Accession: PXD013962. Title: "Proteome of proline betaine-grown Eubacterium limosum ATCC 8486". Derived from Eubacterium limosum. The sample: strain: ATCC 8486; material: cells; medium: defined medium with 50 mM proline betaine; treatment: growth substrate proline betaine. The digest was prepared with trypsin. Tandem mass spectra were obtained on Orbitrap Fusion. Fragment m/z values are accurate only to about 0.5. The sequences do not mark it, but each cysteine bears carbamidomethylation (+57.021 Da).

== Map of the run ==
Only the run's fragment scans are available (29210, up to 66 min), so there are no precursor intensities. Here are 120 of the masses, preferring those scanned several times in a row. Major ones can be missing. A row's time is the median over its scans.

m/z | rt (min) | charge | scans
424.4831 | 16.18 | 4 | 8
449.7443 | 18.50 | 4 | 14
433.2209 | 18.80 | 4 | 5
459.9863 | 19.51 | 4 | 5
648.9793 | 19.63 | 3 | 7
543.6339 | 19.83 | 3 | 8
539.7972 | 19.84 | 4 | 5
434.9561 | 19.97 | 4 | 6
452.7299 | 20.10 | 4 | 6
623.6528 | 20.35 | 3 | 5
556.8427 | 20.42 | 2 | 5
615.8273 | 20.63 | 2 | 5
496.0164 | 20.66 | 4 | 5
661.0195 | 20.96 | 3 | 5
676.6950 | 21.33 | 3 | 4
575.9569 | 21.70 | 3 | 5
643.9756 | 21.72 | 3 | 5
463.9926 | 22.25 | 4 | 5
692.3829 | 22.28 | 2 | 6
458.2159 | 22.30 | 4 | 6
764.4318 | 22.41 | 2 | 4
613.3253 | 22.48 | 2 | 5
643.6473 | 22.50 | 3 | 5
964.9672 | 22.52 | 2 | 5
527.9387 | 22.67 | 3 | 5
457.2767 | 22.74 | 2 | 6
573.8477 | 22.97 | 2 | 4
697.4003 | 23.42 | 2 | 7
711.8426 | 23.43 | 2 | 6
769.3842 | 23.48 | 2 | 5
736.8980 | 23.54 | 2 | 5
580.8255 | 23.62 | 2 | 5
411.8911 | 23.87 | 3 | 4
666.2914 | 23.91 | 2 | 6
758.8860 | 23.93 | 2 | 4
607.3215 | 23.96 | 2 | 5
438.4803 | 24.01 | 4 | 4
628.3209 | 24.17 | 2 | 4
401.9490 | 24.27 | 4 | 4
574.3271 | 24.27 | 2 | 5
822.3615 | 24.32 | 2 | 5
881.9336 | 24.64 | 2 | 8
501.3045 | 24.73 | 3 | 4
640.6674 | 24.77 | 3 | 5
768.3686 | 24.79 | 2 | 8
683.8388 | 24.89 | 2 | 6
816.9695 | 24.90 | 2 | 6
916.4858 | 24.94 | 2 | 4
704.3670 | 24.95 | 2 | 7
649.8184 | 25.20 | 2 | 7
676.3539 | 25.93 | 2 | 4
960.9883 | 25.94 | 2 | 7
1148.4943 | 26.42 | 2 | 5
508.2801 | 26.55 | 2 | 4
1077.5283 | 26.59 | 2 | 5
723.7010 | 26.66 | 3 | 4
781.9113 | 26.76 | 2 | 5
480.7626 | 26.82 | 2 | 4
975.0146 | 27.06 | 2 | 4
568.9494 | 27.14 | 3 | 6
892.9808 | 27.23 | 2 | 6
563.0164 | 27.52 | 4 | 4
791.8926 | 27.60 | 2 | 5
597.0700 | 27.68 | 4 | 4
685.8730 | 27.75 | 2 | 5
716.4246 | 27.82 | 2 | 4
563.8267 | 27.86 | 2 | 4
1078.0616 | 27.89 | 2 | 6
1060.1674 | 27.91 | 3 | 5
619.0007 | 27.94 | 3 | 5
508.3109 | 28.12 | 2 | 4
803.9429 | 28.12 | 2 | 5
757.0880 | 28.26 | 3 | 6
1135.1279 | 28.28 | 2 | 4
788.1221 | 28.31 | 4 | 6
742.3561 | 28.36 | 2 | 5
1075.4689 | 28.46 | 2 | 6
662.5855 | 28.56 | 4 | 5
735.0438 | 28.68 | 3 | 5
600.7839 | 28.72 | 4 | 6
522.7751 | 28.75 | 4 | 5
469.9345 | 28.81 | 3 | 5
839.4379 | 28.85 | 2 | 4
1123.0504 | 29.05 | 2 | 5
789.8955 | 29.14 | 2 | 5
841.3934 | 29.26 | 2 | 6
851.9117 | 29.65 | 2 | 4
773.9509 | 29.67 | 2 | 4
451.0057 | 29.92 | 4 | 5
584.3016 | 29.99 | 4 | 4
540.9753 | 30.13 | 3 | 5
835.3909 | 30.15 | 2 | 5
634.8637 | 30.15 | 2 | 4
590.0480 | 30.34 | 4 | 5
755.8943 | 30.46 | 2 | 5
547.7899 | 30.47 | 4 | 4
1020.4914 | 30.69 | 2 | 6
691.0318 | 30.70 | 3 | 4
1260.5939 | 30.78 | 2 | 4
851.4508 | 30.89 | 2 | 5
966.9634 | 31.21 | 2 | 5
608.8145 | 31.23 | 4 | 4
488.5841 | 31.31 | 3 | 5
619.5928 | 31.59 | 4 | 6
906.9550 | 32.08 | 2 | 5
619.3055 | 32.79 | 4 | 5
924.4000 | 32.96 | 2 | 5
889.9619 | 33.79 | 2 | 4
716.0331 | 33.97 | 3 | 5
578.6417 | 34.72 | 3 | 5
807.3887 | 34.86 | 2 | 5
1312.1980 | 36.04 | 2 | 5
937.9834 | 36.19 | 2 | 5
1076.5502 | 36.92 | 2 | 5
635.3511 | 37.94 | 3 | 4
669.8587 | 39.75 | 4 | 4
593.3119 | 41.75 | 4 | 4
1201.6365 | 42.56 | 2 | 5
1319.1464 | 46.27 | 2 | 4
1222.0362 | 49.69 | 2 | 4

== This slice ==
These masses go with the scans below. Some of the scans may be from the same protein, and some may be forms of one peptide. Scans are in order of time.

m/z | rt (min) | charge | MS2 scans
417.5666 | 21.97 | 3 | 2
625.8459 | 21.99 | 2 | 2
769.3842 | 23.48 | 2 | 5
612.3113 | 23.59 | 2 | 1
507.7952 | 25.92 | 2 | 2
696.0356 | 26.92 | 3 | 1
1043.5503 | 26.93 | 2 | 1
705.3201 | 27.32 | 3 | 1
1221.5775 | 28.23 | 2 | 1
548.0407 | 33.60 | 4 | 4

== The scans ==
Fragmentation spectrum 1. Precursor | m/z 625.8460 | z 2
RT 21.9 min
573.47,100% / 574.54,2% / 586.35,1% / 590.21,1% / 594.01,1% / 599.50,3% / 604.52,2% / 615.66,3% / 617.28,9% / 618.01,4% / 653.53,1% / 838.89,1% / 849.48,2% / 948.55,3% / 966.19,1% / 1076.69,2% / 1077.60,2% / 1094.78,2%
Best candidate: RETLVSYVQR
Match confidence: 90%
Not ruled out: -
Annotated peaks: {"599.50": "b5", "617.28": "prec-H2O 2+", "849.48": "b7", "1094.78": "y9"}

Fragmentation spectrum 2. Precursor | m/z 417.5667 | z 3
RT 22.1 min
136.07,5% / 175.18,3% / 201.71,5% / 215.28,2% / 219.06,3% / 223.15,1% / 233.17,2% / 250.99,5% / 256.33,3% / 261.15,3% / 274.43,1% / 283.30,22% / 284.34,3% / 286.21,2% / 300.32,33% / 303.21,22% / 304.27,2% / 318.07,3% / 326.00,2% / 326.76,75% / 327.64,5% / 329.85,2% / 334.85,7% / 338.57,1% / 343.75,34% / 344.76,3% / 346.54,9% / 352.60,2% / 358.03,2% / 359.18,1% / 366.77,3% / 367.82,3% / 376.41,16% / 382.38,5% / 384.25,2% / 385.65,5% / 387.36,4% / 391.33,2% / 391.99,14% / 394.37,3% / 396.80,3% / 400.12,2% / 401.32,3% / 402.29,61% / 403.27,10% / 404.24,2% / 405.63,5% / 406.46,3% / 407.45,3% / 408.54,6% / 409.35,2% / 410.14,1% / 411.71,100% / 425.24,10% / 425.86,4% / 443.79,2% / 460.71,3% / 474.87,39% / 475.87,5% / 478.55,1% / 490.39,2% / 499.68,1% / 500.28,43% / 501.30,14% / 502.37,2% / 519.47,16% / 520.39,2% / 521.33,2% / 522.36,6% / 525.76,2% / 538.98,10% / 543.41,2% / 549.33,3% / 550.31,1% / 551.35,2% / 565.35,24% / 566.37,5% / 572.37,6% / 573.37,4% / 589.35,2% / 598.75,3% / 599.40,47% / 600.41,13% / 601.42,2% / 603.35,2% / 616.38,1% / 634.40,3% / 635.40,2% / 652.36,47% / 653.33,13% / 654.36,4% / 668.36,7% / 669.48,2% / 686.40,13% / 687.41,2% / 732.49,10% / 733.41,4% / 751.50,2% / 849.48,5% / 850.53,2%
Best candidate: RETLVSYVQR
Match confidence: 99%
Not ruled out: -
Annotated peaks: {"136.07": "Imm-Y", "175.18": "y1", "283.30": "y4 2+", "300.32": "b5 2+", "303.21": "y2", "326.76": "y5 2+", "343.75": "b6 2+", "376.41": "y6 2+", "387.36": "b3", "402.29": "y3", "403.27": "y3 isotope", "411.71": "prec-H2O 3+", "425.24": "b7 2+", "474.87": "b8 2+", "500.28": "b4", "501.30": "b4 isotope", "538.98": "b9 2+ or y9-H2O 2+", "565.35": "y4", "566.37": "y4 isotope", "599.40": "b5", "600.41": "b5 isotope", "652.36": "y5", "653.33": "y5 isotope", "668.36": "b6-H2O", "669.48": "b6-H2O isotope", "686.40": "b6", "687.41": "b6 isotope", "751.50": "y6", "849.48": "b7", "850.53": "b7 isotope"}

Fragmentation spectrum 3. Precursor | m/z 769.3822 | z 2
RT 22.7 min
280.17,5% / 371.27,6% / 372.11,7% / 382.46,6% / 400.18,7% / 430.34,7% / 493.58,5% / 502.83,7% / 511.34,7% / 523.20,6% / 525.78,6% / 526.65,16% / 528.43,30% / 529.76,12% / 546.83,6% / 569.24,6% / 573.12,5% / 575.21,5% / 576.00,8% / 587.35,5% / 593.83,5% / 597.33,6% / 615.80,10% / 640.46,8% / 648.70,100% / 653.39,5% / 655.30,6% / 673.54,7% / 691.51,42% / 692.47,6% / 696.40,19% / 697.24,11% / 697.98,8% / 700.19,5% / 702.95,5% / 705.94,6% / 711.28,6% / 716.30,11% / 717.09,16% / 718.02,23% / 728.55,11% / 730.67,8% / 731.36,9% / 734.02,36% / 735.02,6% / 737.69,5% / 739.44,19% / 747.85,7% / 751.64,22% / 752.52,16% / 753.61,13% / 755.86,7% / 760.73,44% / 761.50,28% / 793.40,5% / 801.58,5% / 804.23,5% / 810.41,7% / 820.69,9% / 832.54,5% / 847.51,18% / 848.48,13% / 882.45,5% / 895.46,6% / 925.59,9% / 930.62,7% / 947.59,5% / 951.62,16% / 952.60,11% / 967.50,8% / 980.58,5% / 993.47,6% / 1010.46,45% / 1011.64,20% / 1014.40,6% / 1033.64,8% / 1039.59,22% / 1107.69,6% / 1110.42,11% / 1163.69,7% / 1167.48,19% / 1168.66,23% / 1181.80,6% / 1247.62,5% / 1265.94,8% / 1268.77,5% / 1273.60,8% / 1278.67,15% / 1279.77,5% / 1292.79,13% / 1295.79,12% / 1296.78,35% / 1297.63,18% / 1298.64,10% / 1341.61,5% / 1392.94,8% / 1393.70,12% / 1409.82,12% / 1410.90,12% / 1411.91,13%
Best candidate: KIESEMEYPGNIK
Match confidence: 99%
Not ruled out: -
Annotated peaks: {"371.27": "b3", "430.34": "a4", "511.34": "y5-NH3", "528.43": "y5", "587.35": "b5", "648.70": "y11 2+", "691.51": "y6", "692.47": "y6 isotope", "696.40": "b12 2+ or y12-H2O 2+", "760.73": "prec-H2O 2+", "820.69": "y7", "847.51": "b7", "951.62": "y8", "952.60": "y8 isotope", "993.47": "b8-NH3", "1010.46": "b8", "1011.64": "b8 isotope", "1107.69": "b9", "1167.48": "y10", "1278.67": "b11", "1296.78": "y11", "1297.63": "y11 isotope", "1409.82": "y12", "1410.90": "y12 isotope"}

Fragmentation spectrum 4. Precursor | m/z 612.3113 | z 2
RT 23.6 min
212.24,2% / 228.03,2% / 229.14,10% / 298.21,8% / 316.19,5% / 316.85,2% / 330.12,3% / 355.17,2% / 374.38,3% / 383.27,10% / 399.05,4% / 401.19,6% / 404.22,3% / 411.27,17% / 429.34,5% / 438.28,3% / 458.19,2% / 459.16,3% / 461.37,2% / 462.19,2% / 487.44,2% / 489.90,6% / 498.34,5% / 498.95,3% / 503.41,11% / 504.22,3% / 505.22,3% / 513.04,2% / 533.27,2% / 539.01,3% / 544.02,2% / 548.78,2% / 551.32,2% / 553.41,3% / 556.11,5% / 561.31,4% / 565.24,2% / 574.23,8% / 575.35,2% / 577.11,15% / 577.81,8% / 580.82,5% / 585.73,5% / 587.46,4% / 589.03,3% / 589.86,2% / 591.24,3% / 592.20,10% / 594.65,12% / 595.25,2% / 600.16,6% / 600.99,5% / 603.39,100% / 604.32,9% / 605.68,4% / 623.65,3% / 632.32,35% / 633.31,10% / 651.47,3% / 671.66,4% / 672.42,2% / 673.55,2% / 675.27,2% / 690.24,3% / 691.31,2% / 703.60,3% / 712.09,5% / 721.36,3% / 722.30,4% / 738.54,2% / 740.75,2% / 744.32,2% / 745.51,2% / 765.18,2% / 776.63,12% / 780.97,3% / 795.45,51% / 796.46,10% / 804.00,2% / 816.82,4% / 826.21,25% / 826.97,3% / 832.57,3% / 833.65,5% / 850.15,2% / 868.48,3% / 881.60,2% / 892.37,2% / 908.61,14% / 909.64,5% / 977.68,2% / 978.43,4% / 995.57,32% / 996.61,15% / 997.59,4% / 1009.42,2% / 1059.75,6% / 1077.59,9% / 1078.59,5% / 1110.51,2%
Best candidate: LDSLYEEQVK
Match confidence: 99%
Not ruled out: -
Annotated peaks: {"229.14": "b2", "298.21": "b3-H2O", "316.19": "b3", "374.38": "y3", "411.27": "b4-H2O", "429.34": "b4", "503.41": "y4", "504.22": "y4 isotope", "592.20": "b5", "603.39": "prec-H2O 2+", "632.32": "y5", "633.31": "y5 isotope", "721.36": "b6", "795.45": "y6", "796.46": "y6 isotope", "908.61": "y7", "909.64": "y7 isotope", "995.57": "y8", "996.61": "y8 isotope", "1077.59": "b9", "1078.59": "b9 isotope", "1110.51": "y9"}

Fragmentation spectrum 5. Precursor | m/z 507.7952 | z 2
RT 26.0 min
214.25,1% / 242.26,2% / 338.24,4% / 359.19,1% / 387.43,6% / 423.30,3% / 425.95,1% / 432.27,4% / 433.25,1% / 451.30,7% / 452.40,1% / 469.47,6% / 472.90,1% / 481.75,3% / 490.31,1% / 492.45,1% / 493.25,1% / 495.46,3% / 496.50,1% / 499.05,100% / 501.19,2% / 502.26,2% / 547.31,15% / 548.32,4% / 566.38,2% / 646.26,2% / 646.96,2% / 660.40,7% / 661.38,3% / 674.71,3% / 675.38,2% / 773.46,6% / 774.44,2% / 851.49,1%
Best candidate: QILLDDVAK
Match confidence: 99%
Not ruled out: -
Annotated peaks: {"338.24": "b3-NH3", "387.43": "y7 2+", "432.27": "y4", "433.25": "y4 isotope", "451.30": "b4-NH3", "452.40": "b4-NH3 isotope", "499.05": "prec-H2O 2+", "547.31": "y5", "548.32": "y5 isotope", "660.40": "y6", "661.38": "y6 isotope", "773.46": "y7", "774.44": "y7 isotope"}

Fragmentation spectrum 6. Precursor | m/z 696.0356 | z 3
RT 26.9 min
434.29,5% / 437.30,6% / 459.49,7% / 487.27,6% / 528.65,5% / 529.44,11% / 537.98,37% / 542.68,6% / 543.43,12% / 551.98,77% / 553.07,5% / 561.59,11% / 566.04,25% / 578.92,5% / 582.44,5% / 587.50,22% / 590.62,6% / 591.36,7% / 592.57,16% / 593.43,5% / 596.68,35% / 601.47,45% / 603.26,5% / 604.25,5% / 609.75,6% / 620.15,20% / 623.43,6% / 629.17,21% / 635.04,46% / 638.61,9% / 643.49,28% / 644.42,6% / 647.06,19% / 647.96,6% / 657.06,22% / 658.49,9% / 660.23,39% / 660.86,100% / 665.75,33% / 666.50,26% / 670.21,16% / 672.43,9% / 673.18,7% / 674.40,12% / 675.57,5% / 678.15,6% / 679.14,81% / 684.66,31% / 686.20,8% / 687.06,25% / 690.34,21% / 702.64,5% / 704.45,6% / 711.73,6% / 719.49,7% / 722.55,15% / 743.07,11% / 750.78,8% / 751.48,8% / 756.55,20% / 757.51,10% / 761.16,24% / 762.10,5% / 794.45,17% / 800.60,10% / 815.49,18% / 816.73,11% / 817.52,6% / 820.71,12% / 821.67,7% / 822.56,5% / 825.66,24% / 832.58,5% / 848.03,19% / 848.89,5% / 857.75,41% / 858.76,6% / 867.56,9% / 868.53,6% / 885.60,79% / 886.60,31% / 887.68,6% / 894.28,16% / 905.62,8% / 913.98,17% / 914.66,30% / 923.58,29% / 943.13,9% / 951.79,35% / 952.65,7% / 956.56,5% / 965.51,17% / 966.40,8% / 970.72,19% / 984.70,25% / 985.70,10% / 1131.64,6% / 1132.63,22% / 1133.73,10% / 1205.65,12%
Best candidate: AIDHEVEGNHVEIGVNLLK
Match confidence: 99%
Not ruled out: -
Annotated peaks: {"437.30": "b4", "551.98": "b10 2+", "561.59": "y10 2+", "596.68": "y16 3+", "601.47": "b11 2+", "635.04": "y17 3+", "643.49": "y6", "644.42": "y6 isotope", "647.06": "y12 2+", "665.75": "b12 2+", "690.34": "prec-H2O 3+", "722.55": "b13 2+", "756.55": "y7", "757.51": "y7 isotope", "761.16": "y14 2+", "794.45": "b7", "800.60": "b15 2+", "825.66": "y15 2+", "857.75": "b16 2+", "867.56": "y8-H2O", "885.60": "y8", "886.60": "y8 isotope", "894.28": "y16 2+", "913.98": "b17 2+", "951.79": "y17 2+", "965.51": "b9", "966.40": "b9 isotope", "970.72": "b18 2+", "984.70": "y9", "985.70": "y9 isotope"}

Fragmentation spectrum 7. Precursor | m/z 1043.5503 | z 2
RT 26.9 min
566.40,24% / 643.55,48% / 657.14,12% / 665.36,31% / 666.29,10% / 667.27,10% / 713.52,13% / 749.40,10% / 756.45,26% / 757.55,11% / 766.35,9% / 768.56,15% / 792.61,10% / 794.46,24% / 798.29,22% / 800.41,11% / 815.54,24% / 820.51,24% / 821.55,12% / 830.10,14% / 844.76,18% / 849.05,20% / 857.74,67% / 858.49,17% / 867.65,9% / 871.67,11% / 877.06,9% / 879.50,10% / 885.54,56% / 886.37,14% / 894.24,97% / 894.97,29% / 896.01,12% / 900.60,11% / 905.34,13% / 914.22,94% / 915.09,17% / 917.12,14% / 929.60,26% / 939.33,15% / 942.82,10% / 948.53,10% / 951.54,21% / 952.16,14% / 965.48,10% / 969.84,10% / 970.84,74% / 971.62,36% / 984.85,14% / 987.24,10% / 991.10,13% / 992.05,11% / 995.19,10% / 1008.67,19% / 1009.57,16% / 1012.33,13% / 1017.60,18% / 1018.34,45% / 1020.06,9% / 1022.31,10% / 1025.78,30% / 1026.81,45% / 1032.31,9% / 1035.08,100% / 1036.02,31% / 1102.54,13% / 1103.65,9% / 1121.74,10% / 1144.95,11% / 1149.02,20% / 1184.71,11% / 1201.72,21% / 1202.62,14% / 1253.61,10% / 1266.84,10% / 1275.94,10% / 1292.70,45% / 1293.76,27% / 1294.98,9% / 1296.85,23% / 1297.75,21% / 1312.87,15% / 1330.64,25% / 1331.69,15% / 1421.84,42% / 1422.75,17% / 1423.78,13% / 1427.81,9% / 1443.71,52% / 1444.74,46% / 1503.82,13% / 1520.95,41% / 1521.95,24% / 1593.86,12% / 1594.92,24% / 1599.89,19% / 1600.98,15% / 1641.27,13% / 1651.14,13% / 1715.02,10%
The same neutral mass as scan 6, at another charge and at about the same time. Shared peaks include scan 6's b16 2+, b17 2+, b18 2+, y6, y7, y8, y16 2+ and y17 2+.
Best candidate: AIDHEVEGNHVEIGVNLLK
Match confidence: 99%
Not ruled out: -
Annotated peaks: {"566.40": "b5", "643.55": "y6", "665.36": "b6", "666.29": "b6 isotope", "756.45": "y7", "757.55": "y7 isotope", "766.35": "a7", "794.46": "b7", "857.74": "b16 2+", "885.54": "y8", "886.37": "y8 isotope", "894.24": "y16 2+", "914.22": "b17 2+", "948.53": "b9-NH3", "951.54": "y17 2+", "965.48": "b9", "970.84": "b18 2+", "1102.54": "b10", "1103.65": "b10 isotope", "1121.74": "y10", "1201.72": "b11", "1202.62": "b11 isotope", "1292.70": "y12", "1293.76": "y12 isotope", "1330.64": "b12", "1331.69": "b12 isotope", "1421.84": "y13", "1422.75": "y13 isotope", "1443.71": "b13", "1444.74": "b13 isotope", "1520.95": "y14", "1521.95": "y14 isotope", "1599.89": "b15", "1600.98": "b15 isotope"}

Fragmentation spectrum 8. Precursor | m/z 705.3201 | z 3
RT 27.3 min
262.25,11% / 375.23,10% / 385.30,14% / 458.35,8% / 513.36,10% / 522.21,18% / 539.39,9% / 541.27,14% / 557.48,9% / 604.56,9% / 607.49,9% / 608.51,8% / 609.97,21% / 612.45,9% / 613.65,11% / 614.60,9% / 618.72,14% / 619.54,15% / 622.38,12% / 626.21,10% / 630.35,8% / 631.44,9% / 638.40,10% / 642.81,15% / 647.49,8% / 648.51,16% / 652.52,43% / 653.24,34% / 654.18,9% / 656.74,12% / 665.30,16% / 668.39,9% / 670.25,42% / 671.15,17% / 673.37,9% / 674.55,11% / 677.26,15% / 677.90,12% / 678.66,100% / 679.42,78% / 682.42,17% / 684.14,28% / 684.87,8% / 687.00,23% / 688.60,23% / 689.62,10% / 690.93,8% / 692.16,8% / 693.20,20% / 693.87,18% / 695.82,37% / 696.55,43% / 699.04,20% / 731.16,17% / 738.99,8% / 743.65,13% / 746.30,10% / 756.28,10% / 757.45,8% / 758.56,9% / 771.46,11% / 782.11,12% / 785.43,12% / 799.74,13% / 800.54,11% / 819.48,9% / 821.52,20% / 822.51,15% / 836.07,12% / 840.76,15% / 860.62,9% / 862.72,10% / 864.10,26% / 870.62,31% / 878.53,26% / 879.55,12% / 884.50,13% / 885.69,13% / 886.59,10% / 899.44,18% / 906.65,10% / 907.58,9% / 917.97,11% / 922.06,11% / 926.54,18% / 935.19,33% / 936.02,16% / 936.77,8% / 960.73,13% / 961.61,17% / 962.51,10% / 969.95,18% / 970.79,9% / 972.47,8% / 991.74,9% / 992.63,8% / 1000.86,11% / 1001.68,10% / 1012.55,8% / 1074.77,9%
Best candidate: IMVKPDSVNDDDMMM(+15.99)LSR as its M+1 isotope
Match confidence: 85%
Not ruled out: IMVKPDSVNDDDMM(+15.99)MLSR as its M+1 isotope, 10%
The peaks do not settle the modification site.
Annotated peaks for the leading candidate: {"262.25": "y2", "375.23": "y3", "522.21": "y4", "622.38": "y10 2+", "653.24": "y5", "654.18": "y5 isotope", "665.30": "b12 2+", "771.46": "b7", "821.52": "y14 2+", "870.62": "b8", "899.44": "y7", "935.19": "y16 2+", "969.95": "b17 2+"}

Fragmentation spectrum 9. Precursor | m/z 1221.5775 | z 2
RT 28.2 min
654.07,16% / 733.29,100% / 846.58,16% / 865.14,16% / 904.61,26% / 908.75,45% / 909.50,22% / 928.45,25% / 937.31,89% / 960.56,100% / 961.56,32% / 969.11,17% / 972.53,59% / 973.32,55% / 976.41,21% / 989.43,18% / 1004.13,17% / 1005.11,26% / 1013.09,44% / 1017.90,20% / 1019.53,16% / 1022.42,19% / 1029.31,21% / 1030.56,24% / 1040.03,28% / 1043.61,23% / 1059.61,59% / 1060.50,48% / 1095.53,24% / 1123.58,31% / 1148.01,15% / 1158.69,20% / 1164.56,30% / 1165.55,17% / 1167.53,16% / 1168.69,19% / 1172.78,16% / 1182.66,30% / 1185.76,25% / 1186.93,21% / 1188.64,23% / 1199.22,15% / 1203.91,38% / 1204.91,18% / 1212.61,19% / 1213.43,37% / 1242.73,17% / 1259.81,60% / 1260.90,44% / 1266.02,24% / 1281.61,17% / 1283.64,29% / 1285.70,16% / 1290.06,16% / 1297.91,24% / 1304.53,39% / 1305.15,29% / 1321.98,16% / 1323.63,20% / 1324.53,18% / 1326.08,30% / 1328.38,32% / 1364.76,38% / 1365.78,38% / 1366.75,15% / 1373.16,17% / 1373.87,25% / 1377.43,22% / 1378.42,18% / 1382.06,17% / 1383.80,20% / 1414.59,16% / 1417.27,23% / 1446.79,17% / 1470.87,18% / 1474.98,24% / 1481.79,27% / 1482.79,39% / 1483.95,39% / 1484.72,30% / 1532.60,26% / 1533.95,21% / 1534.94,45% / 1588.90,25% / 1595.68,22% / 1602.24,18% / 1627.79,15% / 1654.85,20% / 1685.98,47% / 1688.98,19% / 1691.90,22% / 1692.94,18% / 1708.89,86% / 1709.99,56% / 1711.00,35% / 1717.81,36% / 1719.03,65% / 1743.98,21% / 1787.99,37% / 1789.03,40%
Best candidate: CAADHVAENTITVVNLPNDEMK as its M+1 isotope
Match confidence: 90%
Not ruled out: -
Annotated peaks: {"733.29": "y6", "846.58": "y7", "960.56": "y8", "961.56": "y8 isotope", "1059.61": "y9", "1060.50": "y9 isotope", "1158.69": "y10", "1164.56": "b11-H2O", "1182.66": "b11", "1242.73": "y11-NH3", "1259.81": "y11", "1260.90": "y11 isotope", "1283.64": "b12", "1364.76": "b13-H2O", "1481.79": "b14", "1691.90": "b16-NH3", "1692.94": "b16-NH3 isotope", "1708.89": "b16", "1709.99": "b16 isotope", "1787.99": "y16", "1789.03": "y16 isotope"}

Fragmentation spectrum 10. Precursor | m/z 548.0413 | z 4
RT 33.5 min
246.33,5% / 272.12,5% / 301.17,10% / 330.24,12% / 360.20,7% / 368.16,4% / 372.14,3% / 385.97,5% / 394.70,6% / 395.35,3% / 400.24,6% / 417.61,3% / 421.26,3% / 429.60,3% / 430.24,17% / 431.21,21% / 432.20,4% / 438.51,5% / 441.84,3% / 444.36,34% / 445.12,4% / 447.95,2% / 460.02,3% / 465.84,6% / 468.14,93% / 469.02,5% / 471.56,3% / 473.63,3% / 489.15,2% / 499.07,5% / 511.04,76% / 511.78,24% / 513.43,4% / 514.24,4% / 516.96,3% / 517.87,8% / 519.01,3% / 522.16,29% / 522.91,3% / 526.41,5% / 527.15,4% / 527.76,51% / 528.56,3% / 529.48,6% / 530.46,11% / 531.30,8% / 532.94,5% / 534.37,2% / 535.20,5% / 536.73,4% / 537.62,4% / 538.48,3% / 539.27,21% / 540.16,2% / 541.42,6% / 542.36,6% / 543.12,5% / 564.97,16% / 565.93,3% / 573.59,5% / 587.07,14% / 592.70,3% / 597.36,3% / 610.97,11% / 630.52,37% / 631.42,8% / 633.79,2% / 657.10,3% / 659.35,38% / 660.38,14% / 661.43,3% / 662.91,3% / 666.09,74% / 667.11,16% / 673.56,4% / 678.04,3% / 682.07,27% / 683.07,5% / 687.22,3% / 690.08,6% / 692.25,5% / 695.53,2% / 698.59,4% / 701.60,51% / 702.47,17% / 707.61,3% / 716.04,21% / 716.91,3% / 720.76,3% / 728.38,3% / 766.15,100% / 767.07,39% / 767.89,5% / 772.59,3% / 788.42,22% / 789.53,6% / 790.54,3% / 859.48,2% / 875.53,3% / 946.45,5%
Best candidate: HSIEVAHLAGLMAAELDANVK
Match confidence: 99%
Not ruled out: -
Annotated peaks: {"330.24": "y6 2+", "360.20": "y3", "430.24": "y8 2+", "431.21": "y4", "432.20": "y4 isotope", "444.36": "b8 2+ or b13 3+", "468.14": "b14 3+", "511.04": "b15 3+", "564.97": "b11 2+", "587.07": "b17 3+", "610.97": "b18 3+", "630.52": "b12 2+", "659.35": "y6", "660.38": "y6 isotope", "666.09": "b13 2+", "701.60": "b14 2+", "766.15": "b15 2+", "788.42": "y7", "789.53": "y7 isotope"}

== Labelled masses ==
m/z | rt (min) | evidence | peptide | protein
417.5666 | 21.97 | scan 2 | RETLVSYVQR | rny
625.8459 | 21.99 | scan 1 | RETLVSYVQR | rny
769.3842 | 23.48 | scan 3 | KIESEMEYPGNIK | rny
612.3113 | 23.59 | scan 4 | LDSLYEEQVK | rny
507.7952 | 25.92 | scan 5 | QILLDDVAK | rny
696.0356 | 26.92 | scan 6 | AIDHEVEGNHVEIGVNLLK | rny
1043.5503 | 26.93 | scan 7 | AIDHEVEGNHVEIGVNLLK | rny
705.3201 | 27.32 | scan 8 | IMVKPDSVNDDDMMM(+15.99)LSR as its M+1 isotope (site uncertain) | rny
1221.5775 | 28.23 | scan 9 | CAADHVAENTITVVNLPNDEMK as its M+1 isotope | rny
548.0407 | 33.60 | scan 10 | HSIEVAHLAGLMAAELDANVK | rny

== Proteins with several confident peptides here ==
- Scans 1, 2, 3, 4, 5, 6, 7, 8, 9 and 10: 8 peptides of Ribonuclease Y (rny, A0ABT5UV70). These scans cover residues 127-136, 151-159, 195-216, 333-353, 367-385, 429-438, 466-483 and 488-500 of its 514 residues.